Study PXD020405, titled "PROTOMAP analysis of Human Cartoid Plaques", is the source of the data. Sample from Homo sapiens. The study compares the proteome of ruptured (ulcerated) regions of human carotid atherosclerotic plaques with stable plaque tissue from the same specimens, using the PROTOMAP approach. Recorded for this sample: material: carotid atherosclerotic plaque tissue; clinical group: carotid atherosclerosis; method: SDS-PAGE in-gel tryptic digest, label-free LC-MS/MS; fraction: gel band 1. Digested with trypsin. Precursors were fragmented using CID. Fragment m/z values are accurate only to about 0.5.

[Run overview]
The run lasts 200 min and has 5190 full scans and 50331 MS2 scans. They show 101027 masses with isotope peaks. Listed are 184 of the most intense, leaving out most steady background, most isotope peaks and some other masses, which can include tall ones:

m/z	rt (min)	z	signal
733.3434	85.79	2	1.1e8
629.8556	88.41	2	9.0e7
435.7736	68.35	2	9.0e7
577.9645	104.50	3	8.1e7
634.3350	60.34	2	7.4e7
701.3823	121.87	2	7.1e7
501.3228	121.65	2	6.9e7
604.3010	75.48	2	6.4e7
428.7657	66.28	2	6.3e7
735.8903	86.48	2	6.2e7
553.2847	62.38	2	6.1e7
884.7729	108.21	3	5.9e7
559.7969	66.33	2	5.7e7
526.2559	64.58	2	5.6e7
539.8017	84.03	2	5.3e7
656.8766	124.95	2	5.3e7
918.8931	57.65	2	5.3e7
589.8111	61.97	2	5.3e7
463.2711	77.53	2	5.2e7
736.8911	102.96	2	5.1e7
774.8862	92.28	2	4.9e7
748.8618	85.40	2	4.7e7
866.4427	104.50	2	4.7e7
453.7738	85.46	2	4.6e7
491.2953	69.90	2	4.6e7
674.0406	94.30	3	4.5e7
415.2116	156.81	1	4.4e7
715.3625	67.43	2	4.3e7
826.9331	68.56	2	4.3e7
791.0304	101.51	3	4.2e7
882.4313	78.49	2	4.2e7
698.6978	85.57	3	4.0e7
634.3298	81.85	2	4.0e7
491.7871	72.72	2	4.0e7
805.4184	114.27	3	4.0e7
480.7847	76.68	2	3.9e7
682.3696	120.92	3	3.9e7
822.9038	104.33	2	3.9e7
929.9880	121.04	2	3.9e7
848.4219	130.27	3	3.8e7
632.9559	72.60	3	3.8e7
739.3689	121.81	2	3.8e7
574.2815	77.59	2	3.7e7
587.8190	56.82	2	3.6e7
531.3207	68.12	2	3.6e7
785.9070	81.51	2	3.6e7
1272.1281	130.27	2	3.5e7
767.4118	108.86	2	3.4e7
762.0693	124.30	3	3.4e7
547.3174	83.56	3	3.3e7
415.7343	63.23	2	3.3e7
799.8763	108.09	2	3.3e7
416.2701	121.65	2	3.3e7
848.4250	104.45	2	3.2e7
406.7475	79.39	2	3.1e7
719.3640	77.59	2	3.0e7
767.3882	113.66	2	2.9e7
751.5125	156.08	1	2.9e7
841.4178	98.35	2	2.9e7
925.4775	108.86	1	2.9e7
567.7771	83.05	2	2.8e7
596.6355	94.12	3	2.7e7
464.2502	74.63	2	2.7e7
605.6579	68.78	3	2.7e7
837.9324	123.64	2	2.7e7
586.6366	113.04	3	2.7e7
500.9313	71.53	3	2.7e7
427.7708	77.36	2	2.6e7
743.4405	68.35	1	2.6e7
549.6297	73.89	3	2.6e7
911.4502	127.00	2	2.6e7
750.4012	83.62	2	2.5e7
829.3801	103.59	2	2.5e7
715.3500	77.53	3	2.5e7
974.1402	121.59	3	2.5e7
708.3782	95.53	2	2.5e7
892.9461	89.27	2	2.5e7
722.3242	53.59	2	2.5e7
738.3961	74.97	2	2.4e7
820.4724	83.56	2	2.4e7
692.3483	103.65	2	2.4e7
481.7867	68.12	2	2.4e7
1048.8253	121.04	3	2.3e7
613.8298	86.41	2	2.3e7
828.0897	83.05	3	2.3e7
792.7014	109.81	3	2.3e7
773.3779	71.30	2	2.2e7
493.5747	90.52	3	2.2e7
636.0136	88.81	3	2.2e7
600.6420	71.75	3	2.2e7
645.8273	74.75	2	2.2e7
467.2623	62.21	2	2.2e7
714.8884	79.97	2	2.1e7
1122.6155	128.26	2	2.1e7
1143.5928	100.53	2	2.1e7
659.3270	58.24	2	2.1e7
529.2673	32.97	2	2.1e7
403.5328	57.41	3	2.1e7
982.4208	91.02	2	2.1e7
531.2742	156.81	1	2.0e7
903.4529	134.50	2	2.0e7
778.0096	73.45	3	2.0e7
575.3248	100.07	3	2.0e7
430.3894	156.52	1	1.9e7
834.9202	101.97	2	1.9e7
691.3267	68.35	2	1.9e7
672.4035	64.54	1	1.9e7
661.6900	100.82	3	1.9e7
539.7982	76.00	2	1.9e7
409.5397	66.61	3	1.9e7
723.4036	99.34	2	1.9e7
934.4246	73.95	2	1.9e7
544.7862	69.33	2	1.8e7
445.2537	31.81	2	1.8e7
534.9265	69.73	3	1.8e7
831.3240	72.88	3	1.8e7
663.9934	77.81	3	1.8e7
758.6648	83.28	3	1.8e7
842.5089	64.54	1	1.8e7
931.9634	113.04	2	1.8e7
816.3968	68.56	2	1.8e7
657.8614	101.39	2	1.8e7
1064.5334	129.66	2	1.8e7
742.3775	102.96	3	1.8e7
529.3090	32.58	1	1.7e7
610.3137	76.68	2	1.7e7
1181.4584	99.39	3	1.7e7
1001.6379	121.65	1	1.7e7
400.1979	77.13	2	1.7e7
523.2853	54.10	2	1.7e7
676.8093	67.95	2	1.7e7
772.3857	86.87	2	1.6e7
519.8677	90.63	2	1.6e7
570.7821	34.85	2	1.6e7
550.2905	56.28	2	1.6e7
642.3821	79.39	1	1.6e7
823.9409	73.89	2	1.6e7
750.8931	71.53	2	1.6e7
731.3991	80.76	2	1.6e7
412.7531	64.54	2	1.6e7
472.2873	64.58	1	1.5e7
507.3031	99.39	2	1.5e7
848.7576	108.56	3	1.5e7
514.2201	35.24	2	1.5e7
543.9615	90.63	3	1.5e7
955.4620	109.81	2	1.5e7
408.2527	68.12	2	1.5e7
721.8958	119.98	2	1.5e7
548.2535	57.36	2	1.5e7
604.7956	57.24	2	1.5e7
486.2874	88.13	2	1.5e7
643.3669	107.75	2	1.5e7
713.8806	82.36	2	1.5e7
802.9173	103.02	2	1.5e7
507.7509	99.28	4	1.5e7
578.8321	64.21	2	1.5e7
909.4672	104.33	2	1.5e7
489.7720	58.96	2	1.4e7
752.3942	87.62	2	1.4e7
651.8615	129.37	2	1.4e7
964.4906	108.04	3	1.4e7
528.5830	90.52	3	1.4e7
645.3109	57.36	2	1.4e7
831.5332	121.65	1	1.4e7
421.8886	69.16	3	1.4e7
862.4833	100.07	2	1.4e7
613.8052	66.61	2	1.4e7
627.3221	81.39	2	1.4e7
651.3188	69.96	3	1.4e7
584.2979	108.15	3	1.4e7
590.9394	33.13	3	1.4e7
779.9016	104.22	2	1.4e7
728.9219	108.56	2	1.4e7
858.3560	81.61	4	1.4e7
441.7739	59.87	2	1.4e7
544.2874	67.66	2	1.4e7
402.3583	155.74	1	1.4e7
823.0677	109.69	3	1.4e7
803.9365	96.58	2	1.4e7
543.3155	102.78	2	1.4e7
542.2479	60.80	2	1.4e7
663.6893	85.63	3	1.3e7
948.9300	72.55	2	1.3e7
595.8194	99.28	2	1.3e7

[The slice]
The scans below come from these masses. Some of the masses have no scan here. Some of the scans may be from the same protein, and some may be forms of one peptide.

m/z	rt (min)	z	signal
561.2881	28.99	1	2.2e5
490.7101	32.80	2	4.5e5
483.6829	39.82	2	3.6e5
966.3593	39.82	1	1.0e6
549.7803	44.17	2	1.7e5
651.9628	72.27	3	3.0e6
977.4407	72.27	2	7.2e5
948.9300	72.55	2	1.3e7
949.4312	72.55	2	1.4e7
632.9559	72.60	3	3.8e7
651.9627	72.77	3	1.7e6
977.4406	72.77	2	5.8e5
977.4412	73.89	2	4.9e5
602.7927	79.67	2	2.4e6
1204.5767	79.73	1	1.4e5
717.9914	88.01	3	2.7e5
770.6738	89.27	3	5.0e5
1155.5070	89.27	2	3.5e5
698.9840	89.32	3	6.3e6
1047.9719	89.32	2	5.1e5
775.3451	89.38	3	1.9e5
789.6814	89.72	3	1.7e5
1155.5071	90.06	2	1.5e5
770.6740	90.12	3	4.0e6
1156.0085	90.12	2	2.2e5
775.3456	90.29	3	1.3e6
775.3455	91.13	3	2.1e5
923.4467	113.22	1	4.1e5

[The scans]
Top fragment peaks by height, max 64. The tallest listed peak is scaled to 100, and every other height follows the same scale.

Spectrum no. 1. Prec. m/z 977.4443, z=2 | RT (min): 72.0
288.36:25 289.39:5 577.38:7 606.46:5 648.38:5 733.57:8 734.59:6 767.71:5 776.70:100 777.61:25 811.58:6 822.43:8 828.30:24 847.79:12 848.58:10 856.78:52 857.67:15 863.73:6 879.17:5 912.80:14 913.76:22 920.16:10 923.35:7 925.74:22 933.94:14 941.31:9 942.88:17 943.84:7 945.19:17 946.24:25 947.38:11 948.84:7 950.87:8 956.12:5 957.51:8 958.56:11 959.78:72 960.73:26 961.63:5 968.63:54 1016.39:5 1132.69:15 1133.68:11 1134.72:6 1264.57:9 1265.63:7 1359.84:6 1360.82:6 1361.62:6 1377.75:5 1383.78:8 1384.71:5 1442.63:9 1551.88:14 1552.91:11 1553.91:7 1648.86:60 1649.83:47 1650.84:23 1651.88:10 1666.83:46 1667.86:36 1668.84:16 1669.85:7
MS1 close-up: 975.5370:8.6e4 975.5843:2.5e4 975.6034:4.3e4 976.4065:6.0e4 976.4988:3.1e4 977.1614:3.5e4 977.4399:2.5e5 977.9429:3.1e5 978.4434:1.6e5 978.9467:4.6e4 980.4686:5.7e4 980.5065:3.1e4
Top candidate: EIC(cam)PAGH(cam)GYTYASSDIR, probability 70%; alternatively none of these, probability 30%
Protein: Latent-transforming growth factor beta-binding protein 2 (LTBP2, Q14767), if the peptide is right
Annotation:
m/z 288.36: y2
m/z 577.38: y5
m/z 648.38: y6
m/z 811.58: y7
m/z 1132.69: y10
m/z 1383.78: y12
m/z 1551.88: y14
m/z 856.78: y15²⁺
m/z 822.43: b7
m/z 1377.75: b12
m/z 1666.83: b15
m/z 1359.84: b12-H2O
m/z 1648.86: b15-H2O
m/z 776.70: y14²⁺ or b14²⁺
m/z 968.63: precursor-H2O²⁺
m/z 1133.68: y10 isotope
m/z 1384.71: y12 isotope
m/z 1552.91: y14 isotope
m/z 1649.83: b15-H2O isotope
m/z 1667.86: b15 isotope

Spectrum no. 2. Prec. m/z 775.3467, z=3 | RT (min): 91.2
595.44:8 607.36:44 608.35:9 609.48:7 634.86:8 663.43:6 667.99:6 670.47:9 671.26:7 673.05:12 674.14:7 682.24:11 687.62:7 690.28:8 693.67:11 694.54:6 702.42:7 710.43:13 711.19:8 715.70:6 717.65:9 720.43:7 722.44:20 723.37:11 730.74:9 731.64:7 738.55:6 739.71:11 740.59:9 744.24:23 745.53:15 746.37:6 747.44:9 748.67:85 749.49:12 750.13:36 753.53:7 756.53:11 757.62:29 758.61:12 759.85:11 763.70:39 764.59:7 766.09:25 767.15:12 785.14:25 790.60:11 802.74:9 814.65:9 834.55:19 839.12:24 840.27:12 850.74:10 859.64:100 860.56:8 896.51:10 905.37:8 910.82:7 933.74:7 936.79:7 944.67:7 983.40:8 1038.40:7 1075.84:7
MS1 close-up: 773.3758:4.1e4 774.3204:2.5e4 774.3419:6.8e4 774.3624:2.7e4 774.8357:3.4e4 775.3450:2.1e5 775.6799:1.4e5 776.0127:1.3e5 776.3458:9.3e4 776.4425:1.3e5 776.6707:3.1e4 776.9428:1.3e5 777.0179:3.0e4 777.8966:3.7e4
Top candidate: C(cam)AAGATNVC(cam)GPGTC(pam)VNLPDGYR, probability 35%; alternatively none of these, probability 65%
Protein: Latent-transforming growth factor beta-binding protein 2 (LTBP2, Q14767), if the peptide is right
Annotation:
m/z 607.36: y5
m/z 720.43: y6
m/z 834.55: y7
m/z 933.74: y8
m/z 682.24: y12²⁺
m/z 710.43: y13²⁺
m/z 790.60: y14²⁺
m/z 745.53: b8
m/z 905.37: b9
m/z 859.64: b17²⁺
m/z 608.35: y5 isotope
m/z 746.37: b8 isotope

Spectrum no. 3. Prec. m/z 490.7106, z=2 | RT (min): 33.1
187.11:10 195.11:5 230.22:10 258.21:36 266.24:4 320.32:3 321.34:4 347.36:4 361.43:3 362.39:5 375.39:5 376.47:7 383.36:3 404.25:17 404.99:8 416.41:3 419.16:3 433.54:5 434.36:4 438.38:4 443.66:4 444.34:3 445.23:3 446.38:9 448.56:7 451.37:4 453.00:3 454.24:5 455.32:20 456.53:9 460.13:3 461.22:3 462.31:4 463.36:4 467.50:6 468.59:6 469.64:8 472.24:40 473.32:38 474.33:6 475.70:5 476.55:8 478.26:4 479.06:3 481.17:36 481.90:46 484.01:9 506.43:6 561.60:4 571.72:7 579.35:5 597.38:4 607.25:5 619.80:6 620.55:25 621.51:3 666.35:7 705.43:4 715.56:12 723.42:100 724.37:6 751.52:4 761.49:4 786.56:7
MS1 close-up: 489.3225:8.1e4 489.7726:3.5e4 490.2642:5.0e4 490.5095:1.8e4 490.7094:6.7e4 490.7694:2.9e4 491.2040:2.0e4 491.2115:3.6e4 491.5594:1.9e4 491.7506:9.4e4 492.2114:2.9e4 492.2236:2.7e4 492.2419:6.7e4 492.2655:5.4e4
Top candidate: AWGSEC(pam)EK, probability 45%; alternatively none of these, probability 55%
Protein: Latent-transforming growth factor beta-binding protein 2 (LTBP2, Q14767), if the peptide is right
Annotation:
m/z 579.35: y4
m/z 666.35: y5
m/z 723.42: y6
m/z 455.32: y7²⁺
m/z 258.21: b2
m/z 446.38: y7-H2O²⁺
m/z 230.22: a2
m/z 481.90: precursor-H2O²⁺
m/z 724.37: y6 isotope

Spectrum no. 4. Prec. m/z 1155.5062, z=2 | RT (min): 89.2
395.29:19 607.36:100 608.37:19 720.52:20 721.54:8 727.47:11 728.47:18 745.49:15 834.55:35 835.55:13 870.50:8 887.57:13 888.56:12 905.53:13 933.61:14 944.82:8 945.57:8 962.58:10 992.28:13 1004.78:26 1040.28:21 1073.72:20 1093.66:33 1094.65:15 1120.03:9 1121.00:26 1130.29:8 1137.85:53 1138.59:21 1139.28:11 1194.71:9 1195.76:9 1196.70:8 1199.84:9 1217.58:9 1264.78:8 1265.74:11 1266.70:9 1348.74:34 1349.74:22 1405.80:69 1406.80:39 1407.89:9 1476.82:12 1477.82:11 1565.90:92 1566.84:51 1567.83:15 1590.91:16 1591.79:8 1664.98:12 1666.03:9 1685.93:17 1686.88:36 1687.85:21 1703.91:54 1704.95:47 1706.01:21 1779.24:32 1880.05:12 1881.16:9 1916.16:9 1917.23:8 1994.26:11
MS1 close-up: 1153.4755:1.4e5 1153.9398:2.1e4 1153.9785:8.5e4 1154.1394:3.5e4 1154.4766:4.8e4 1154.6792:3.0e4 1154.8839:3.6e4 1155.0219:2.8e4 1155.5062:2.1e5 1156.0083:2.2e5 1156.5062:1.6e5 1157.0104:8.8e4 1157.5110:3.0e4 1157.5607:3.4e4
Top candidate: C(cam)AAGATNVC(cam)GPGTC(cam)VNLPDGYR, probability 99%
Protein: Latent-transforming growth factor beta-binding protein 2 (LTBP2, Q14767)
Annotation:
m/z 395.29: y3
m/z 607.36: y5
m/z 720.52: y6
m/z 834.55: y7
m/z 933.61: y8
m/z 1093.66: y9
m/z 1194.71: y10
m/z 1348.74: y12
m/z 1405.80: y13
m/z 1565.90: y14
m/z 1664.98: y15
m/z 1880.05: y17
m/z 1004.78: y19²⁺
m/z 1040.28: y20²⁺
m/z 745.49: b8
m/z 905.53: b9
m/z 962.58: b10
m/z 1217.58: b13
m/z 1476.82: b15
m/z 1590.91: b16
m/z 1703.91: b17
m/z 727.47: b8-H2O
m/z 728.47: b8-NH3
m/z 887.57: b9-H2O
m/z 945.57: b10-NH3
m/z 1685.93: b17-H2O
m/z 1686.88: b17-NH3
m/z 608.37: y5 isotope
m/z 721.54: y6 isotope
m/z 835.55: y7 isotope
m/z 1094.65: y9 isotope
m/z 1349.74: y12 isotope
m/z 1406.80: y13 isotope
m/z 1477.82: b15 isotope
m/z 1566.84: y14 isotope
m/z 1591.79: b16 isotope
m/z 1666.03: y15 isotope
m/z 1687.85: b17-NH3 isotope
m/z 1704.95: b17 isotope
m/z 1881.16: y17 isotope

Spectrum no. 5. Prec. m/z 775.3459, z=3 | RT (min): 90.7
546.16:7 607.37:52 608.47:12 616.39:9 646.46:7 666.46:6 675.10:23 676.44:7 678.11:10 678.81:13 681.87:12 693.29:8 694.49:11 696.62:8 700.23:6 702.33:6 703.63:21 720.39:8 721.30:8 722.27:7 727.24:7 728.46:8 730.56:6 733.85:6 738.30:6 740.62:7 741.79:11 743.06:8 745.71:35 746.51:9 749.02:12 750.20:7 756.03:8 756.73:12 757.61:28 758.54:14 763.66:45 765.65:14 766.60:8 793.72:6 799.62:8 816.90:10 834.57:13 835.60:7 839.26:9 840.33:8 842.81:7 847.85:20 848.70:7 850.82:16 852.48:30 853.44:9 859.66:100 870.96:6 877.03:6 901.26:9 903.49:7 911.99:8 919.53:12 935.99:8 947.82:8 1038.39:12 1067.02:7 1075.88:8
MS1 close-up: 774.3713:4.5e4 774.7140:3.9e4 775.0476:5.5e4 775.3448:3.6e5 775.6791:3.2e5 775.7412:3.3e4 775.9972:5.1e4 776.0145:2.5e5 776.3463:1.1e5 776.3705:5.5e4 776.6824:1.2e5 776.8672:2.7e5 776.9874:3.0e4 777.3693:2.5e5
Top candidate: C(cam)AAGATNVC(pam)GPGTC(cam)VNLPDGYR, probability 35%; alternatively none of these, probability 65%
Protein: Latent-transforming growth factor beta-binding protein 2 (LTBP2, Q14767), if the peptide is right
Annotation:
m/z 607.37: y5
m/z 720.39: y6
m/z 834.57: y7
m/z 675.10: y12²⁺
m/z 703.63: y13²⁺
m/z 947.82: y17²⁺
m/z 646.46: b7
m/z 919.53: b9
m/z 616.39: b13²⁺
m/z 859.66: b17²⁺
m/z 1075.88: b21²⁺
m/z 728.46: b8-NH3
m/z 745.71: b15²⁺ or b8
m/z 608.47: y5 isotope
m/z 835.60: y7 isotope

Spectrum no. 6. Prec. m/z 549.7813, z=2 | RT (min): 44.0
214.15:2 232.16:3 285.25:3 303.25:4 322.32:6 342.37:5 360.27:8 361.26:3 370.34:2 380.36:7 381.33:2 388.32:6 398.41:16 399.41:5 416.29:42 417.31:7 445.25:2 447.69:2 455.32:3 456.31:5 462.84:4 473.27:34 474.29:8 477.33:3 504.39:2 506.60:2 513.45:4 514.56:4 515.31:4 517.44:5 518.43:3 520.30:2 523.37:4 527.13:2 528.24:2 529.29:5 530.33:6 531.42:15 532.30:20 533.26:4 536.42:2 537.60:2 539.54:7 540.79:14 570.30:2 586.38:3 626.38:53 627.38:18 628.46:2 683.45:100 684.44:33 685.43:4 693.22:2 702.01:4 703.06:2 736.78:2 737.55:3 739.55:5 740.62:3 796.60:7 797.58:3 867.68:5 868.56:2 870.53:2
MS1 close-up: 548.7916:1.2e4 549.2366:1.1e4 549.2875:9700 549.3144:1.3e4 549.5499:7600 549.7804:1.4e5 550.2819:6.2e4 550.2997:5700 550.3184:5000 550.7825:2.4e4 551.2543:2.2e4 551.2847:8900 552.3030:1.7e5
Top candidate: SSGALPGPAE(cam)R, probability 60%; alternatively (cam)-SSGALPGPAER, probability 10%; alternatively none of these, probability 30%
Protein: Latent-transforming growth factor beta-binding protein 2 (LTBP2, Q14767), if the peptide is right
Annotation for the first candidate:
m/z 529.29: y4
m/z 586.38: y5
m/z 683.45: y6
m/z 796.60: y7
m/z 867.68: y8
m/z 232.16: b3
m/z 303.25: b4
m/z 416.29: b5
m/z 513.45: b6
m/z 285.25: b4-H2O
m/z 398.41: b5-H2O
m/z 540.79: precursor-H2O²⁺
m/z 399.41: b5-H2O isotope
m/z 417.31: b5 isotope
m/z 684.44: y6 isotope
m/z 797.58: y7 isotope
m/z 868.56: y8 isotope

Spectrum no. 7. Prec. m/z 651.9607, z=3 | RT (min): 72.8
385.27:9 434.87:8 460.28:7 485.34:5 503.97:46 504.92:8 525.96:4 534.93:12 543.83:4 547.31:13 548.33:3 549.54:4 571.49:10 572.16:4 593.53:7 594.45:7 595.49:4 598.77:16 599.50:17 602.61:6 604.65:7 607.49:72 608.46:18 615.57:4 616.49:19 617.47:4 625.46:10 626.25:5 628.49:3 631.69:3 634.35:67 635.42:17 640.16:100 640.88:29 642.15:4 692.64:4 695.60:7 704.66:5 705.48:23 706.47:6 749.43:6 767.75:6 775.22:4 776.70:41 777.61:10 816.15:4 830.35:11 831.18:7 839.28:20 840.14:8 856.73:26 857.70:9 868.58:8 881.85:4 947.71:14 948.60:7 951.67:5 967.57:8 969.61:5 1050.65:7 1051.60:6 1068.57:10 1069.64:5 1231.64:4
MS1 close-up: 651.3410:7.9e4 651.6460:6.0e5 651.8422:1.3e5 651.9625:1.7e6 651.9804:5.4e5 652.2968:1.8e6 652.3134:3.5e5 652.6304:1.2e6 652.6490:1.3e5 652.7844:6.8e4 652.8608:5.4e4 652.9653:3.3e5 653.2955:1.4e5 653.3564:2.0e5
Top candidate: EIC(cam)PAGHGYTYASSD(cam)IR, probability 70%; alternatively none of these, probability 30%
Protein: Latent-transforming growth factor beta-binding protein 2 (LTBP2, Q14767), if the peptide is right
Annotation:
m/z 460.28: y3
m/z 547.31: y4
m/z 634.35: y5
m/z 705.48: y6
m/z 868.58: y7
m/z 434.87: y7²⁺
m/z 969.61: y8
m/z 485.34: y8²⁺
m/z 692.64: y12²⁺
m/z 776.70: y14²⁺
m/z 856.73: y15²⁺
m/z 628.49: b6
m/z 543.83: b10²⁺
m/z 625.46: b11²⁺
m/z 385.27: b3-H2O
m/z 1068.57: b10-H2O
m/z 534.93: b10-H2O²⁺
m/z 1231.64: b11-H2O
m/z 571.49: b5 or y15³⁺
m/z 616.49: b11-H2O²⁺ or y5-H2O
m/z 548.33: y4 isotope
m/z 635.42: y5 isotope
m/z 706.47: y6 isotope
m/z 1069.64: b10-H2O isotope

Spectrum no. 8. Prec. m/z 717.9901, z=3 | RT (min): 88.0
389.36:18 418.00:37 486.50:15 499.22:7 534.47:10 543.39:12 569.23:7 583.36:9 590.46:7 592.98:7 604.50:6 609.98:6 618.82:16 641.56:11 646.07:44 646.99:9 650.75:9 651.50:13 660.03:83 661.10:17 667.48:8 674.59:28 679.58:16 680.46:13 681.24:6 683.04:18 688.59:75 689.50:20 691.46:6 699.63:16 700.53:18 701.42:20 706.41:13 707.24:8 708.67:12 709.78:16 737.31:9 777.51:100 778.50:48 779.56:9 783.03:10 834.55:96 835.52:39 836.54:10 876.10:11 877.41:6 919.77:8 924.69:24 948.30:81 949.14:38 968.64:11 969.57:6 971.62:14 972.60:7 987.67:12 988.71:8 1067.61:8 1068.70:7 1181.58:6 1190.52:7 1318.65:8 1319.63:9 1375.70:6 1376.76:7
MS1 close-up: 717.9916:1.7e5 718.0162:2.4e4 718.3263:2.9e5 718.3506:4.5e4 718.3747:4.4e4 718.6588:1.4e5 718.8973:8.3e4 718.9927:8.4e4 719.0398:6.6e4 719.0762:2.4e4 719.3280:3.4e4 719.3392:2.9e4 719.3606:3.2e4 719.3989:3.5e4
Top candidate: AWGSE(cam)C(cam)EKC(cam)PLPGTEAFR, probability 25%; alternatively AWGSEC(cam)E(cam)KC(cam)PLPGTEAFR, probability 10%; alternatively none of these, probability 65%
Protein: Latent-transforming growth factor beta-binding protein 2 (LTBP2, Q14767), if the peptide is right
Annotation for the first candidate:
m/z 777.51: y7
m/z 389.36: y7²⁺
m/z 987.67: y9
m/z 783.03: y13²⁺
m/z 876.10: y14²⁺
m/z 919.77: y15²⁺
m/z 948.30: y16²⁺
m/z 877.41: b7
m/z 583.36: b9²⁺
m/z 1375.70: b11
m/z 688.59: b11²⁺
m/z 737.31: b12²⁺
m/z 778.50: y7 isotope
m/z 988.71: y9 isotope

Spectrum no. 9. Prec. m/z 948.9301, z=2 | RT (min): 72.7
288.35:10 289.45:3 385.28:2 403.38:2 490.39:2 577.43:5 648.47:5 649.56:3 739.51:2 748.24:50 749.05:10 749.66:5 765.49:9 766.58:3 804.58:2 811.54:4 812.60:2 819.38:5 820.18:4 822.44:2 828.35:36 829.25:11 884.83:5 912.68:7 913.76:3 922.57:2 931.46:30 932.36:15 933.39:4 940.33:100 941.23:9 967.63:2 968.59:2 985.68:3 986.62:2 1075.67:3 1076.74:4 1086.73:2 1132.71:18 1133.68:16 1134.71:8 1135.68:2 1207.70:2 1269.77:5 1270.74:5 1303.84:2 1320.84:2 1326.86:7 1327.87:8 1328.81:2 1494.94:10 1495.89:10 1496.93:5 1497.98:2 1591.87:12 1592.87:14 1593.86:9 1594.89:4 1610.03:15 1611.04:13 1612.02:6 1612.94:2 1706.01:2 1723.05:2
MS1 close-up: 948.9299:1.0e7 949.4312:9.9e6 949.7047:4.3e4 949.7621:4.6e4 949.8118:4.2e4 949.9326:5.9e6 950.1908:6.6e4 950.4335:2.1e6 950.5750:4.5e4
Top candidate: EIC(cam)PAGHGYTYASSDIR, probability 99%
Protein: Latent-transforming growth factor beta-binding protein 2 (LTBP2, Q14767)
Annotation:
m/z 288.35: y2
m/z 490.39: y4
m/z 577.43: y5
m/z 648.47: y6
m/z 811.54: y7
m/z 912.68: y8
m/z 1075.67: y9
m/z 1132.71: y10
m/z 1269.77: y11
m/z 1326.86: y12
m/z 1494.94: y14
m/z 828.35: y15²⁺
m/z 884.83: y16²⁺
m/z 765.49: b7
m/z 822.44: b8
m/z 985.68: b9
m/z 1086.73: b10
m/z 1320.84: b12
m/z 1610.03: b15
m/z 1723.05: b16
m/z 385.28: b3-H2O
m/z 804.58: b8-H2O
m/z 967.63: b9-H2O
m/z 968.59: b9-NH3
m/z 1591.87: b15-H2O
m/z 1592.87: b15-NH3
m/z 748.24: y14²⁺ or b14²⁺
m/z 940.33: precursor-H2O²⁺
m/z 766.58: b7 isotope
m/z 812.60: y7 isotope
m/z 913.76: y8 isotope
m/z 986.62: b9 isotope
m/z 1270.74: y11 isotope
m/z 1495.89: y14 isotope
m/z 1593.86: b15-NH3 isotope
m/z 1611.04: b15 isotope

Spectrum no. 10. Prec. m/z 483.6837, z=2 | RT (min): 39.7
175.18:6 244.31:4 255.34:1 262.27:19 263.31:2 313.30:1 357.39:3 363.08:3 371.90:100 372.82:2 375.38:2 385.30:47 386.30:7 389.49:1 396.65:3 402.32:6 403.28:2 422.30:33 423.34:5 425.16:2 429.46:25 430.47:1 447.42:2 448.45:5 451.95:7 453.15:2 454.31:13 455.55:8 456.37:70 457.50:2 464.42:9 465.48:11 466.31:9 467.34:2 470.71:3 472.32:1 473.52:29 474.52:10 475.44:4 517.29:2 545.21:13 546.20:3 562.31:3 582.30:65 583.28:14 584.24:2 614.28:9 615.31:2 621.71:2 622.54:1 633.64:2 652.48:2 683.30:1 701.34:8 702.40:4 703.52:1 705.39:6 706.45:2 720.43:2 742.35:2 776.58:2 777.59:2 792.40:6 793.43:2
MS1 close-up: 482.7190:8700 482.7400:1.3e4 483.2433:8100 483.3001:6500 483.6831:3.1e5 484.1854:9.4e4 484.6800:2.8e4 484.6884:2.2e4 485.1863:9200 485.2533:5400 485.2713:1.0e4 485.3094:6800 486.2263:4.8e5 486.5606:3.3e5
Top candidate: (pyro)-QIC(cam)C(cam)C(cam)SR, probability 95%
Protein: Latent-transforming growth factor beta-binding protein 2 (LTBP2, Q14767) (or a close relative)
Annotation:
m/z 175.18: y1
m/z 262.27: y2
m/z 422.30: y3
m/z 582.30: y4
m/z 742.35: y5
m/z 371.90: y5²⁺
m/z 385.30: b3
m/z 545.21: b4
m/z 705.39: b5
m/z 792.40: b6
m/z 244.31: y2-H2O
m/z 357.39: a3
m/z 517.29: a4
m/z 386.30: b3 isotope
m/z 423.34: y3 isotope
m/z 546.20: b4 isotope
m/z 583.28: y4 isotope
m/z 706.45: b5 isotope
m/z 793.43: b6 isotope

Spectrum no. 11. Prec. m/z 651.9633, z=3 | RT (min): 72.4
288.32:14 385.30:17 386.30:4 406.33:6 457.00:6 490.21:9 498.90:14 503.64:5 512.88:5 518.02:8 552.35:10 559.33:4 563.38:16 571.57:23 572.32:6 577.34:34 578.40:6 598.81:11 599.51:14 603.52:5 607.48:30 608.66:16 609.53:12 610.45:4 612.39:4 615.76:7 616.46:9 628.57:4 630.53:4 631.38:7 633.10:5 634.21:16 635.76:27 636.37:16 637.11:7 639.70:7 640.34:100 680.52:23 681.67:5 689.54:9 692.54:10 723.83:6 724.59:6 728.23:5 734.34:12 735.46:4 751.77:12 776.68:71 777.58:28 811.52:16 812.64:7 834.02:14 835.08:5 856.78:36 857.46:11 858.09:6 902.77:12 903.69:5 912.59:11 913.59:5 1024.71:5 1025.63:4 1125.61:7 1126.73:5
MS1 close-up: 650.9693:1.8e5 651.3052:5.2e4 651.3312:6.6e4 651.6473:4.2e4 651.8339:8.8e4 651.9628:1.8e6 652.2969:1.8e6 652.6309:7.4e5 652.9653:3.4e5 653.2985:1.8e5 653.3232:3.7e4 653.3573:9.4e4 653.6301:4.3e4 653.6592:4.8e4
Against scan 9, this peptide measures about 57.02 Da heavier. Recurring here: that scan's y2, y5, y7 and y8. Shifted by that mass, divided by the ion's charge: scan 9's y15²⁺ to 856.78.
Top candidate: EIC(cam)PAGH(cam)GYTYASSDIR, probability 65%; alternatively none of these, probability 35%
Protein: Latent-transforming growth factor beta-binding protein 2 (LTBP2, Q14767), if the peptide is right
Annotation:
m/z 288.32: y2
m/z 577.34: y5
m/z 811.52: y7
m/z 406.33: y7²⁺
m/z 912.59: y8
m/z 457.00: y8²⁺
m/z 692.54: y12²⁺
m/z 518.02: y14³⁺
m/z 856.78: y15²⁺
m/z 572.32: b10²⁺
m/z 689.54: b12²⁺
m/z 834.02: b15²⁺
m/z 559.33: y5-H2O
m/z 631.38: y6-NH3
m/z 1125.61: b10-H2O
m/z 563.38: b10-H2O²⁺
m/z 680.52: b12-H2O²⁺
m/z 385.30: b3-H2O or y3-H2O
m/z 776.68: y14²⁺ or b14²⁺
m/z 578.40: y5 isotope
m/z 812.64: y7 isotope
m/z 913.59: y8 isotope
m/z 1126.73: b10-H2O isotope

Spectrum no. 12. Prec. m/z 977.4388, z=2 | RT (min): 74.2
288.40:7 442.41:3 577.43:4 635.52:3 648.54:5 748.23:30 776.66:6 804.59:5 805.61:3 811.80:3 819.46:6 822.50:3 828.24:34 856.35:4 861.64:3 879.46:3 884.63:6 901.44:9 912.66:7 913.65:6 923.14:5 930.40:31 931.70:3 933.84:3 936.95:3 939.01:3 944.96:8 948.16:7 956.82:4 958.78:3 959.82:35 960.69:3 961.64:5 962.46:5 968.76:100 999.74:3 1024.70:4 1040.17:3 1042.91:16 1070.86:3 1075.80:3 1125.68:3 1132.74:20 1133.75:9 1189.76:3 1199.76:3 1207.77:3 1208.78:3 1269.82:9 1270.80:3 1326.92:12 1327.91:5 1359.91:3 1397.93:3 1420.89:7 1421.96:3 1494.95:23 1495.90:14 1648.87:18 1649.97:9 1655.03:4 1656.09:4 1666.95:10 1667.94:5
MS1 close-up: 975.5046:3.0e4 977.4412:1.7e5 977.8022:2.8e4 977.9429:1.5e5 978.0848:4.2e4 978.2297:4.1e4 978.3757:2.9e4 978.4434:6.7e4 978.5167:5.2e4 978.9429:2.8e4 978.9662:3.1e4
Compared with scan 9, the neutral mass is about 57.02 Da heavier. Recurring here: scan 9's y8, y9, y10, y11, y12, y14, y15²⁺ and y16²⁺. Shifted by that mass: scan 9's b7 to 822.50, b8 to 879.46, b15 to 1666.95.
Top candidate: E(cam)IC(cam)PAGHGYTYASSDIR, probability 60%; alternatively (cam)-EIC(cam)PAGHGYTYASSDIR, probability 30%
Protein: Latent-transforming growth factor beta-binding protein 2 (LTBP2, Q14767)
Annotation for the first candidate:
m/z 288.40: y2
m/z 577.43: y5
m/z 648.54: y6
m/z 912.66: y8
m/z 1075.80: y9
m/z 1132.74: y10
m/z 1269.82: y11
m/z 635.52: y11²⁺
m/z 1326.92: y12
m/z 1397.93: y13
m/z 1494.95: y14
m/z 748.23: y14²⁺
m/z 1655.03: y15
m/z 828.24: y15²⁺
m/z 884.63: y16²⁺
m/z 822.50: b7
m/z 879.46: b8
m/z 1666.95: b15
m/z 442.41: b3-H2O
m/z 804.59: b7-H2O
m/z 861.64: b8-H2O
m/z 1024.70: b9-H2O
m/z 1125.68: b10-H2O
m/z 1359.91: b12-H2O
m/z 1648.87: b15-H2O
m/z 968.76: precursor-H2O²⁺
m/z 805.61: b7-H2O isotope
m/z 1133.75: y10 isotope
m/z 1270.80: y11 isotope
m/z 1327.91: y12 isotope
m/z 1495.90: y14 isotope
m/z 1649.97: b15-H2O isotope
m/z 1656.09: y15 isotope
m/z 1667.94: b15 isotope

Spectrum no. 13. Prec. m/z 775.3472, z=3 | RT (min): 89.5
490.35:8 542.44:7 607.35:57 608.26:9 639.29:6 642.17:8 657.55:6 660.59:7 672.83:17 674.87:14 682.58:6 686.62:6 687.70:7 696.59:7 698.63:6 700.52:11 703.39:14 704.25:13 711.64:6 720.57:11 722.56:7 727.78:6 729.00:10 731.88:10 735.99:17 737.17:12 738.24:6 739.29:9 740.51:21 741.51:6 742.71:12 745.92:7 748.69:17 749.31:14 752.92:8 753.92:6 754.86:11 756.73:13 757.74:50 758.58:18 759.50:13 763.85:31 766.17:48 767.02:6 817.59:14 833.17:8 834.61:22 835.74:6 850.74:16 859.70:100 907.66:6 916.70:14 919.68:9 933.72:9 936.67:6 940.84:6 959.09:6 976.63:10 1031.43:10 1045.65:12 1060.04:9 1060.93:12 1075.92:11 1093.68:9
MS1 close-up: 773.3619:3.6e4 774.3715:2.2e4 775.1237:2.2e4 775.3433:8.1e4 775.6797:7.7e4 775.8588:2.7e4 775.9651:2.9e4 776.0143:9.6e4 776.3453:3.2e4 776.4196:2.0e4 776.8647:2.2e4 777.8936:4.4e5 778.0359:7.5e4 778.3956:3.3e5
Against scan 4, this peptide measures about 14.02 Da heavier. The peaks in common include that scan's y5, y6, y7, y8 and y9. Shifted by that mass: scan 4's b9 to 919.68.
Top candidate: C(pam)AAGATNVC(cam)GPGTC(cam)VNLPDGYR, probability 65%; alternatively none of these, probability 35%
Protein: Latent-transforming growth factor beta-binding protein 2 (LTBP2, Q14767), if the peptide is right
Annotation:
m/z 607.35: y5
m/z 720.57: y6
m/z 834.61: y7
m/z 933.72: y8
m/z 1093.68: y9
m/z 674.87: y12²⁺
m/z 833.17: y15²⁺
m/z 660.59: b7
m/z 919.68: b9
m/z 696.59: b14²⁺
m/z 745.92: b15²⁺
m/z 859.70: b17²⁺
m/z 703.39: y13²⁺ or y6-NH3
m/z 1075.92: y21²⁺ or b21²⁺
m/z 608.26: y5 isotope
m/z 835.74: y7 isotope

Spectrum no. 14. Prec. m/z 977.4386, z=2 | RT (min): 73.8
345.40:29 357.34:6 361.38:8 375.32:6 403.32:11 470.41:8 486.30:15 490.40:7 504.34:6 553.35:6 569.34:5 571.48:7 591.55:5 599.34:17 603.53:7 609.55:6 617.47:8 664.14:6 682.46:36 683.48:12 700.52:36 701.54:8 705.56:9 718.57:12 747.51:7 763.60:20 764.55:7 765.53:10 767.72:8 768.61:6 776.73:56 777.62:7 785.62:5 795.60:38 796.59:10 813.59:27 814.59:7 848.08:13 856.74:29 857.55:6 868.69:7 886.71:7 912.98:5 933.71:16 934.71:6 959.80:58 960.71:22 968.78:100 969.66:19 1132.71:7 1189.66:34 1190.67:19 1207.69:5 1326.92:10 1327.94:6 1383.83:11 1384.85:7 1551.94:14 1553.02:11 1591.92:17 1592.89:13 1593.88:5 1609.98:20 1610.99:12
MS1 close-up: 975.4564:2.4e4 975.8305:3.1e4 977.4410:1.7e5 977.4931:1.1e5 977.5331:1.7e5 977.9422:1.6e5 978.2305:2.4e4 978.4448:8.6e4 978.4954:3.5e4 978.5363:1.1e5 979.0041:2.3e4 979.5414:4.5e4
Top candidate: no reliable match

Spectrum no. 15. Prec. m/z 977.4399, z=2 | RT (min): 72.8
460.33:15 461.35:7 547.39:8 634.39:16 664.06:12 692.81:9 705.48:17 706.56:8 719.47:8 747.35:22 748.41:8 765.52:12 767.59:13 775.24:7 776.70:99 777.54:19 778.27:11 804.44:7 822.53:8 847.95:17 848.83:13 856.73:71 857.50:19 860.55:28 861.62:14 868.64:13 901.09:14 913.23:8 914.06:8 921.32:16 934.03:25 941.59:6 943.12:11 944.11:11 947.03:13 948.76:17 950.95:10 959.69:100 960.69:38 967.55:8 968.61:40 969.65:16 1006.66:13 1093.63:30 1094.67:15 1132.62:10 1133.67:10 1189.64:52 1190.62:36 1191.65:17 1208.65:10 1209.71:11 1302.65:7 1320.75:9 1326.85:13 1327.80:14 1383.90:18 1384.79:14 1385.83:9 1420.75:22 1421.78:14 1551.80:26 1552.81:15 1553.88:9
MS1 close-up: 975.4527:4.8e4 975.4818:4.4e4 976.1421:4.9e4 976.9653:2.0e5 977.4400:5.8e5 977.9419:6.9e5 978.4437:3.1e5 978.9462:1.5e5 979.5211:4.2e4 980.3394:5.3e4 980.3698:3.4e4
Relative to scan 9, the neutral mass is about 57.02 Da heavier. Shared peaks include that scan's b7, b8 and b12. Moved by the same mass: scan 9's y4 to 547.39, y5 to 634.39, y6 to 705.48, y7 to 868.64, y9 to 1132.62.
Top candidate: EIC(cam)PAGHGYTYASSD(cam)IR, probability 65%; alternatively none of these, probability 35%
Protein: Latent-transforming growth factor beta-binding protein 2 (LTBP2, Q14767), if the peptide is right
Annotation:
m/z 460.33: y3
m/z 547.39: y4
m/z 634.39: y5
m/z 705.48: y6
m/z 868.64: y7
m/z 1132.62: y9
m/z 1189.64: y10
m/z 664.06: y11²⁺
m/z 1551.80: y14
m/z 776.70: y14²⁺
m/z 856.73: y15²⁺
m/z 913.23: y16²⁺
m/z 765.52: b7
m/z 822.53: b8
m/z 1320.75: b12
m/z 747.35: b7-H2O
m/z 804.44: b8-H2O
m/z 967.55: b9-H2O
m/z 1302.65: b12-H2O
m/z 968.61: precursor-H2O²⁺
m/z 706.56: y6 isotope
m/z 748.41: b7-H2O isotope
m/z 1190.62: y10 isotope
m/z 1552.81: y14 isotope

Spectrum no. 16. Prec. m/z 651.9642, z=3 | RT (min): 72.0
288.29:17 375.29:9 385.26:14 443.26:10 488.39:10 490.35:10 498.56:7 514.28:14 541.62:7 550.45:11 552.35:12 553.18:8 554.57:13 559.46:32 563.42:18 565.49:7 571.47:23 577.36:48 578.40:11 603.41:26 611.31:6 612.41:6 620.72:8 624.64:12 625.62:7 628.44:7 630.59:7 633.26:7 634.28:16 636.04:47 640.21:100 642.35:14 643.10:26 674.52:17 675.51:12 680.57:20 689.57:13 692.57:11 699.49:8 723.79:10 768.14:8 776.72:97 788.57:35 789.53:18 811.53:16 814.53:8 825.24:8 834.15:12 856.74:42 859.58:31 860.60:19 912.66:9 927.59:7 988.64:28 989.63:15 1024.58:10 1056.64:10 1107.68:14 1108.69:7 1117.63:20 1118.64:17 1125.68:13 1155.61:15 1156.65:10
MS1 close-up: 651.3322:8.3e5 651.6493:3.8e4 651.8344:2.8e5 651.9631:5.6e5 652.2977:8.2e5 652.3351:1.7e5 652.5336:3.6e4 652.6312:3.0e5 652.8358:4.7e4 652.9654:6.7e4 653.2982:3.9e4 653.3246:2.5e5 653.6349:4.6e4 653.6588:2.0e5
Compared with scan 9, the neutral mass is about 57.03 Da heavier. The peaks in common include scan 9's y2, y4, y5, y7 and y8. Moved by the same mass, divided by the ion's charge: scan 9's y15²⁺ to 856.74.
Top candidate: EIC(cam)PAGH(cam)GYTYASSDIR, probability 70%; alternatively none of these, probability 30%
Protein: Latent-transforming growth factor beta-binding protein 2 (LTBP2, Q14767), if the peptide is right
Annotation:
m/z 288.29: y2
m/z 490.35: y4
m/z 577.36: y5
m/z 811.53: y7
m/z 912.66: y8
m/z 443.26: y11³⁺
m/z 692.57: y12²⁺
m/z 856.74: y15²⁺
m/z 628.44: b6
m/z 689.57: b12²⁺
m/z 834.15: b15²⁺
m/z 630.59: y6-H2O
m/z 563.42: b10-H2O²⁺
m/z 680.57: b12-H2O²⁺
m/z 375.29: a3
m/z 385.26: b3-H2O or y3-H2O
m/z 571.47: b5 or y15³⁺
m/z 776.72: y14²⁺ or b14²⁺
m/z 578.40: y5 isotope

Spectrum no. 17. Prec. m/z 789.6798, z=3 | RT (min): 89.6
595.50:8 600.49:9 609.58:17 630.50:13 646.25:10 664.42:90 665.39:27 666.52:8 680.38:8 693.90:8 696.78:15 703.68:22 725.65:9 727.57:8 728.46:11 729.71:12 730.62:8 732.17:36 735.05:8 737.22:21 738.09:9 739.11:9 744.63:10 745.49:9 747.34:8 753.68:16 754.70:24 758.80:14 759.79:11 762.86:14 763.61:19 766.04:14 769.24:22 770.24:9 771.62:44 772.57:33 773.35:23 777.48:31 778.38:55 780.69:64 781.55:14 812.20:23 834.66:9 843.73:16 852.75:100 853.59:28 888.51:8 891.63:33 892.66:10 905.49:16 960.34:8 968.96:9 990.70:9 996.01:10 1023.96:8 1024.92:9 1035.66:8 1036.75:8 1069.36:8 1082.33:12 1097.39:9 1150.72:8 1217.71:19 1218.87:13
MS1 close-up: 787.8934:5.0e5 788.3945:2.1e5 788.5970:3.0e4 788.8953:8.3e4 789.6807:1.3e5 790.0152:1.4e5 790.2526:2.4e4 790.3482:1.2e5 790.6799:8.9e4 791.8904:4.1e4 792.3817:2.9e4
Top candidate: C(cam)AAGATNVC(cam)GPGTC(cam)VNLPD(cam)GYR, probability 35%; alternatively none of these, probability 65%
Protein: Latent-transforming growth factor beta-binding protein 2 (LTBP2, Q14767), if the peptide is right
Annotation:
m/z 664.42: y5
m/z 777.48: y6
m/z 891.63: y7
m/z 990.70: y8
m/z 1150.72: y9
m/z 703.68: y12²⁺
m/z 732.17: y13²⁺
m/z 812.20: y14²⁺
m/z 968.96: y17²⁺
m/z 905.49: b9
m/z 1217.71: b13
m/z 609.58: b13²⁺
m/z 739.11: b15²⁺
m/z 852.75: b17²⁺
m/z 1023.96: y19-H2O²⁺
m/z 665.39: y5 isotope
m/z 892.66: y7 isotope
m/z 1218.87: b13 isotope

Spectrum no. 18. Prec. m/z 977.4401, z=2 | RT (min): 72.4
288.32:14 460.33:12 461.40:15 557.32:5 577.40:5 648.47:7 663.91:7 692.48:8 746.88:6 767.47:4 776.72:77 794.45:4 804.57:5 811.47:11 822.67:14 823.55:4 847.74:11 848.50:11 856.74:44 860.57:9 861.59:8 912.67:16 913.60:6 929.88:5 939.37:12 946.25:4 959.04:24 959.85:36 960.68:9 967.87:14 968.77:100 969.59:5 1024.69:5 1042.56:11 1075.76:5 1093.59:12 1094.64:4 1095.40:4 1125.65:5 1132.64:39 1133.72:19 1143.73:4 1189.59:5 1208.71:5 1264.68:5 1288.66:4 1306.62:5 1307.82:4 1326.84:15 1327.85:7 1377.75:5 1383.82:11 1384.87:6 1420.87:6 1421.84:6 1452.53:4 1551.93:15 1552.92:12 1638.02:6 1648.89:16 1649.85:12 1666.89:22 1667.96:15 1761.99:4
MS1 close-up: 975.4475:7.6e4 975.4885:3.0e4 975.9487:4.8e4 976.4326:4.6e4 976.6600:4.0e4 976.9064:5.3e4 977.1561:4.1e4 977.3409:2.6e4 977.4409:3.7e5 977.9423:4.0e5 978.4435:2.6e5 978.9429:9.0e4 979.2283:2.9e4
Compared with scan 9, this peptide measures about 57.02 Da heavier. Recurring here: scan 9's y2, y5, y6, y7, y8, y9 and y10. Moved by the same mass: that scan's b7 to 822.67, b9 to 1042.56, b10 to 1143.73, b12 to 1377.75, b15 to 1666.89.
Top candidate: EIC(cam)PAGH(cam)GYTYASSDIR, probability 75%; alternatively none of these, probability 25%
Protein: Latent-transforming growth factor beta-binding protein 2 (LTBP2, Q14767), if the peptide is right
Annotation:
m/z 288.32: y2
m/z 577.40: y5
m/z 648.47: y6
m/z 811.47: y7
m/z 912.67: y8
m/z 1075.76: y9
m/z 1132.64: y10
m/z 1326.84: y11
m/z 663.91: y11²⁺
m/z 1383.82: y12
m/z 692.48: y12²⁺
m/z 856.74: y15²⁺
m/z 822.67: b7
m/z 1042.56: b9
m/z 1143.73: b10
m/z 1306.62: b11
m/z 1377.75: b12
m/z 1666.89: b15
m/z 847.74: y15-H2O²⁺
m/z 804.57: b7-H2O
m/z 1024.69: b9-H2O
m/z 1125.65: b10-H2O
m/z 1288.66: b11-H2O
m/z 1648.89: b15-H2O
m/z 1761.99: b16-H2O
m/z 776.72: y14²⁺ or b14²⁺
m/z 1551.93: y14 or b14
m/z 968.77: precursor-H2O²⁺
m/z 823.55: b7 isotope
m/z 913.60: y8 isotope
m/z 1133.72: y10 isotope
m/z 1307.82: b11 isotope
m/z 1327.85: y11 isotope
m/z 1384.87: y12 isotope
m/z 1649.85: b15-H2O isotope
m/z 1667.96: b15 isotope

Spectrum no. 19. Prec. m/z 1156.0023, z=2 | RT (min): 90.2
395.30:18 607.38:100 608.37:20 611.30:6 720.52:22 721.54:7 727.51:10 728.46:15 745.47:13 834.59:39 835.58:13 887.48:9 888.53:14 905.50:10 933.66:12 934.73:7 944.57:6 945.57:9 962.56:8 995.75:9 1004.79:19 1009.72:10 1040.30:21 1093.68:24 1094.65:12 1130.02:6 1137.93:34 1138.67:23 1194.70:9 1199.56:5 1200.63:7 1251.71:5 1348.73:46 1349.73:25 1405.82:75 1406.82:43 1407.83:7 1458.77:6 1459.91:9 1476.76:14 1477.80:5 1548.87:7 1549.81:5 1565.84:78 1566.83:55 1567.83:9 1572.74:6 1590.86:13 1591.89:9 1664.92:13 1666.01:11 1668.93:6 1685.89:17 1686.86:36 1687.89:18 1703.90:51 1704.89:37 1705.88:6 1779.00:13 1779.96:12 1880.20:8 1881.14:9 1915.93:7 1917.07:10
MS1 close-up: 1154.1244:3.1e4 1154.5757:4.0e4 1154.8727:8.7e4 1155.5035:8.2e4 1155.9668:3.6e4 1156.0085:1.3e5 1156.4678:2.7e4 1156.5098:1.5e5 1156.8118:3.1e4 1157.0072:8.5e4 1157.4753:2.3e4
Top candidate: C(cam)AAGATNVC(cam)GPGTC(cam)VNLPDGYR isolated at M+1, probability 90%
Protein: Latent-transforming growth factor beta-binding protein 2 (LTBP2, Q14767)
Annotation:
m/z 395.30: y3
m/z 607.38: y5
m/z 720.52: y6
m/z 834.59: y7
m/z 933.66: y8
m/z 1093.68: y9
m/z 1194.70: y10
m/z 1251.71: y11
m/z 1348.73: y12
m/z 1405.82: y13
m/z 1565.84: y14
m/z 1664.92: y15
m/z 1779.00: y16
m/z 1004.79: y19²⁺
m/z 1040.30: y20²⁺
m/z 745.47: b8
m/z 905.50: b9
m/z 962.56: b10
m/z 1476.76: b15
m/z 1590.86: b16
m/z 1703.90: b17
m/z 1915.93: b19
m/z 1548.87: y14-NH3
m/z 995.75: y19-H2O²⁺
m/z 727.51: b8-H2O
m/z 728.46: b8-NH3
m/z 887.48: b9-H2O
m/z 888.53: b9-NH3
m/z 944.57: b10-H2O
m/z 945.57: b10-NH3
m/z 1199.56: b13-H2O
m/z 1200.63: b13-NH3
m/z 1458.77: b15-H2O
m/z 1572.74: b16-H2O
m/z 1685.89: b17-H2O
m/z 1686.86: b17-NH3
m/z 608.37: y5 isotope
m/z 721.54: y6 isotope
m/z 835.58: y7 isotope
m/z 934.73: y8 isotope
m/z 1094.65: y9 isotope
m/z 1349.73: y12 isotope
m/z 1406.82: y13 isotope
m/z 1477.80: b15 isotope
m/z 1549.81: y14-NH3 isotope
m/z 1566.83: y14 isotope
m/z 1591.89: b16 isotope
m/z 1666.01: y15 isotope
m/z 1687.89: b17-NH3 isotope
m/z 1704.89: b17 isotope
m/z 1779.96: y16 isotope
m/z 1917.07: b19 isotope

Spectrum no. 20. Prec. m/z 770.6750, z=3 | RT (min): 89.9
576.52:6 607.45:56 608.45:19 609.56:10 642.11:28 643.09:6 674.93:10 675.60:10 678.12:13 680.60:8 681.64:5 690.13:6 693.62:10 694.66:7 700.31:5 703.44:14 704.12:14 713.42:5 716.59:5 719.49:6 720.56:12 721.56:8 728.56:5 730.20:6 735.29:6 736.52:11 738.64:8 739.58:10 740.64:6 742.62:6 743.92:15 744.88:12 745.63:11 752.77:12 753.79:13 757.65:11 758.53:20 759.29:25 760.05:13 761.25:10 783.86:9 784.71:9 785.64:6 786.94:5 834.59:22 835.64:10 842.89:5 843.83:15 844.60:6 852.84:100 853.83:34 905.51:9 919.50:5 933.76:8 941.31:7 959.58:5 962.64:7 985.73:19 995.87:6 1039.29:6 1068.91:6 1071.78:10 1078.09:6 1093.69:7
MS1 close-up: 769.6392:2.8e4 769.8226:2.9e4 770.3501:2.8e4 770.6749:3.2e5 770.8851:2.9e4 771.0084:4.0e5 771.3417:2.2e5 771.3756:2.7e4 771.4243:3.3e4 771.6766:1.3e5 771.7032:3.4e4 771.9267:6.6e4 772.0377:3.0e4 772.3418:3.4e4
The same neutral mass as scan 4, at another charge. Recurring here: scan 4's b9, b10, y5, y6, y7, y8 and y9.
Top candidate: C(cam)AAGATNVC(cam)GPGTC(cam)VNLPDGYR, probability 90%
Protein: Latent-transforming growth factor beta-binding protein 2 (LTBP2, Q14767)
Annotation:
m/z 607.45: y5
m/z 720.56: y6
m/z 834.59: y7
m/z 933.76: y8
m/z 1093.69: y9
m/z 674.93: y12²⁺
m/z 905.51: b9
m/z 962.64: b10
m/z 852.84: b17²⁺
m/z 680.60: b14-H2O²⁺
m/z 703.44: y13²⁺ or y6-NH3
m/z 608.45: y5 isotope
m/z 721.56: y6 isotope
m/z 835.64: y7 isotope

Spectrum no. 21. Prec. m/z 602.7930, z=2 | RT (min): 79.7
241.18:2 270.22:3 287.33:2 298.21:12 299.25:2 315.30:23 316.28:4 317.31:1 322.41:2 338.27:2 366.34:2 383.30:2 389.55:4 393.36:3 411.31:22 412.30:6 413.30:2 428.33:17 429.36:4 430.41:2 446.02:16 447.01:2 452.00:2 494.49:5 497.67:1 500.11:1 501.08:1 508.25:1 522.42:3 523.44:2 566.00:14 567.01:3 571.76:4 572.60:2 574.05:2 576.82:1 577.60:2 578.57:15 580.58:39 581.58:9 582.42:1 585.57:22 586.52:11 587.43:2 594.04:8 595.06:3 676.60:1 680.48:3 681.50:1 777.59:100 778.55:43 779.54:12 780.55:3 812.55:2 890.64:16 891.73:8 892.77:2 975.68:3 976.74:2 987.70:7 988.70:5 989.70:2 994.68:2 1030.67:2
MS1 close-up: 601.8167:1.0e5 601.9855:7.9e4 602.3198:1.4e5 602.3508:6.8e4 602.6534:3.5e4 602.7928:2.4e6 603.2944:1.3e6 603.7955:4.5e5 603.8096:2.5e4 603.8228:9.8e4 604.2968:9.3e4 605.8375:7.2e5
Top candidate: (cam)-C(cam)PLPGTEAFR, probability 90%
Protein: Latent-transforming growth factor beta-binding protein 2 (LTBP2, Q14767)
Annotation:
m/z 393.36: y3
m/z 522.42: y4
m/z 680.48: y6
m/z 777.59: y7
m/z 389.55: y7²⁺
m/z 890.64: y8
m/z 446.02: y8²⁺
m/z 987.70: y9
m/z 494.49: y9²⁺
m/z 315.30: b2
m/z 428.33: b3
m/z 298.21: b2-NH3
m/z 411.31: b3-NH3
m/z 594.04: precursor-H2O²⁺
m/z 412.30: b3-NH3 isotope
m/z 429.36: b3 isotope
m/z 681.50: y6 isotope
m/z 778.55: y7 isotope
m/z 891.73: y8 isotope
m/z 988.70: y9 isotope

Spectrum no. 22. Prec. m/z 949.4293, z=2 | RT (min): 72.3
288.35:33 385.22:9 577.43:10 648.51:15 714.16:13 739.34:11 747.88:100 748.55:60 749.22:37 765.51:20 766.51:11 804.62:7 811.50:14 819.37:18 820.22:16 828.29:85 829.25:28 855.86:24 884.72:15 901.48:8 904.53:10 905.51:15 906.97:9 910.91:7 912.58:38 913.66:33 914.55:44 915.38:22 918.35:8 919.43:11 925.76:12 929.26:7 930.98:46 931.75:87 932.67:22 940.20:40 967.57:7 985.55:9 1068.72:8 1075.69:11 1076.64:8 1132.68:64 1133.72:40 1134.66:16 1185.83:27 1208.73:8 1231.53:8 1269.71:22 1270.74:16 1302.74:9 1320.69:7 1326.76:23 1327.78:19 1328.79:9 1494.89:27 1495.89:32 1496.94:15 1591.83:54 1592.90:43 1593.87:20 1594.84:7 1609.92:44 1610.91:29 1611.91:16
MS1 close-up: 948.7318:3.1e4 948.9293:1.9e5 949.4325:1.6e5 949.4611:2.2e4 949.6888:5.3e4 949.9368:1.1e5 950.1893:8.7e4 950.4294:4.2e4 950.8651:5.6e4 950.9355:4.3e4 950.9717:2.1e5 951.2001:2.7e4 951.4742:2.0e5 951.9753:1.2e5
Top candidate: EIC(cam)PAGHGYTYASSDIR isolated at M+1, probability 90%
Protein: Latent-transforming growth factor beta-binding protein 2 (LTBP2, Q14767)
Annotation:
m/z 288.35: y2
m/z 577.43: y5
m/z 648.51: y6
m/z 811.50: y7
m/z 912.58: y8
m/z 1075.69: y9
m/z 1132.68: y10
m/z 1269.71: y11
m/z 1326.76: y12
m/z 1494.89: y14
m/z 828.29: y15²⁺
m/z 884.72: y16²⁺
m/z 765.51: b7
m/z 985.55: b9
m/z 1320.69: b12
m/z 1609.92: b15
m/z 385.22: b3-H2O
m/z 804.62: b8-H2O
m/z 967.57: b9-H2O
m/z 1231.53: b11-H2O
m/z 1302.74: b12-H2O
m/z 1591.83: b15-H2O
m/z 747.88: y14²⁺ or b14²⁺
m/z 940.20: precursor-H2O²⁺
m/z 766.51: b7 isotope
m/z 1076.64: y9 isotope
m/z 1133.72: y10 isotope
m/z 1270.74: y11 isotope
m/z 1327.78: y12 isotope
m/z 1592.90: b15-H2O isotope
m/z 1610.91: b15 isotope

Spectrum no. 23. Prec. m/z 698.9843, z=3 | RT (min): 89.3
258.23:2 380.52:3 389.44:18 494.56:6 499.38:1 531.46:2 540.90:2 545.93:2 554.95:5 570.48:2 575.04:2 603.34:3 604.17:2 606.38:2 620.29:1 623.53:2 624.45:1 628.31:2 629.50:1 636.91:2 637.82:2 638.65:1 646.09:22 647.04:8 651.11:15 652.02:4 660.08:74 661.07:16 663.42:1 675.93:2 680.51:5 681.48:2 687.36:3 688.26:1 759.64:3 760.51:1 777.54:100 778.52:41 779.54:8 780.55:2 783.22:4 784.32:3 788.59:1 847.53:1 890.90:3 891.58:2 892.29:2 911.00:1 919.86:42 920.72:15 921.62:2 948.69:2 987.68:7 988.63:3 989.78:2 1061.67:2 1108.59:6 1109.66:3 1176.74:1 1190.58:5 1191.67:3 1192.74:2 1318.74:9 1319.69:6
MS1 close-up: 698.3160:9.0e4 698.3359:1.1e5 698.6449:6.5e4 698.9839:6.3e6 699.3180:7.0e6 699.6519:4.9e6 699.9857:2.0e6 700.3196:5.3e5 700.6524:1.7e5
Against scan 21, the neutral mass is about 890.36 Da heavier. Shared peaks include scan 21's y6, y7, y7²⁺, y9 and y9²⁺. Moved by the same mass: scan 21's b3 to 1318.74 (b11 here).
Top candidate: AWGSEC(cam)EKC(cam)PLPGTEAFR, probability 99%
Protein: Latent-transforming growth factor beta-binding protein 2 (LTBP2, Q14767)
Annotation:
m/z 623.53: y5
m/z 680.51: y6
m/z 777.54: y7
m/z 389.44: y7²⁺
m/z 987.68: y9
m/z 494.56: y9²⁺
m/z 783.22: y13²⁺
m/z 919.86: y16²⁺
m/z 258.23: b2
m/z 531.46: b5
m/z 1108.59: b9
m/z 554.95: b9²⁺
m/z 603.34: b10²⁺
m/z 1318.74: b11
m/z 660.08: b11²⁺
m/z 606.38: y5-NH3
m/z 545.93: b9-H2O²⁺
m/z 651.11: b11-H2O²⁺
m/z 681.48: y6 isotope
m/z 778.52: y7 isotope
m/z 988.63: y9 isotope
m/z 1109.66: b9 isotope
m/z 1319.69: b11 isotope

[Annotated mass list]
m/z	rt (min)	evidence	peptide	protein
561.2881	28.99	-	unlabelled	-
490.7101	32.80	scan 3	AWGSEC(pam)EK (only a guess)	LTBP2, if the peptide is right
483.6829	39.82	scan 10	(pyro)-QIC(cam)C(cam)C(cam)SR	LTBP2 (or a close relative)
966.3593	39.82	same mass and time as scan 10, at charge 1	(pyro)-QIC(cam)C(cam)C(cam)SR	LTBP2 (or a close relative)
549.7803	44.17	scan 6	SSGALPGPAE(cam)R (uncertain)	LTBP2, if the peptide is right
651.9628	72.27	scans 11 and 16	EIC(cam)PAGH(cam)GYTYASSDIR (uncertain)	LTBP2, if the peptide is right
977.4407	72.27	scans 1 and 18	EIC(cam)PAGH(cam)GYTYASSDIR (uncertain)	LTBP2, if the peptide is right
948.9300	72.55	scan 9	EIC(cam)PAGHGYTYASSDIR	LTBP2
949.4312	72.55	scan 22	EIC(cam)PAGHGYTYASSDIR isolated at M+1	LTBP2
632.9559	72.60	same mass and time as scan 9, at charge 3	EIC(cam)PAGHGYTYASSDIR	LTBP2
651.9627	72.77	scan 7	EIC(cam)PAGHGYTYASSD(cam)IR (uncertain)	LTBP2, if the peptide is right
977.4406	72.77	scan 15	EIC(cam)PAGHGYTYASSD(cam)IR (uncertain)	LTBP2, if the peptide is right
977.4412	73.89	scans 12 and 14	E(cam)IC(cam)PAGHGYTYASSDIR (site uncertain)	LTBP2
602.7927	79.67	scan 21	(cam)-C(cam)PLPGTEAFR	LTBP2
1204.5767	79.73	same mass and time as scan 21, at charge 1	(cam)-C(cam)PLPGTEAFR	LTBP2
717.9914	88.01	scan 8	AWGSE(cam)C(cam)EKC(cam)PLPGTEAFR (only a guess)	LTBP2, if the peptide is right
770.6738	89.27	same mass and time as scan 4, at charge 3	C(cam)AAGATNVC(cam)GPGTC(cam)VNLPDGYR	LTBP2
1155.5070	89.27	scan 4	C(cam)AAGATNVC(cam)GPGTC(cam)VNLPDGYR	LTBP2
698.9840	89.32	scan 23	AWGSEC(cam)EKC(cam)PLPGTEAFR	LTBP2
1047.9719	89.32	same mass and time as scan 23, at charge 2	AWGSEC(cam)EKC(cam)PLPGTEAFR	LTBP2
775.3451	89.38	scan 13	C(pam)AAGATNVC(cam)GPGTC(cam)VNLPDGYR (uncertain)	LTBP2, if the peptide is right
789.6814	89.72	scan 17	C(cam)AAGATNVC(cam)GPGTC(cam)VNLPD(cam)GYR (only a guess)	LTBP2, if the peptide is right
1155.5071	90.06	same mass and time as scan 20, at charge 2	C(cam)AAGATNVC(cam)GPGTC(cam)VNLPDGYR	LTBP2
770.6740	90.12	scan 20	C(cam)AAGATNVC(cam)GPGTC(cam)VNLPDGYR	LTBP2
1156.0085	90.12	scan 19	C(cam)AAGATNVC(cam)GPGTC(cam)VNLPDGYR isolated at M+1	LTBP2
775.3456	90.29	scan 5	C(cam)AAGATNVC(pam)GPGTC(cam)VNLPDGYR (only a guess)	LTBP2, if the peptide is right
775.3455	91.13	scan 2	C(cam)AAGATNVC(cam)GPGTC(pam)VNLPDGYR (only a guess)	LTBP2, if the peptide is right
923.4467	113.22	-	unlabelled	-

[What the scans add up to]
- Scans 4, 9, 10, 12, 19, 20, 21, 22 and 23: 5 peptides of Latent-transforming growth factor beta-binding protein 2 (LTBP2, Q14767). These scans cover residues 694-700, 704-738 and 848-869 of its 1821 residues. 1 of the peptides could also come from a close relative. Scans 1, 2, 3, 5, 6, 7, 8, 11, 13, 15, 16, 17 and 18 may belong here too.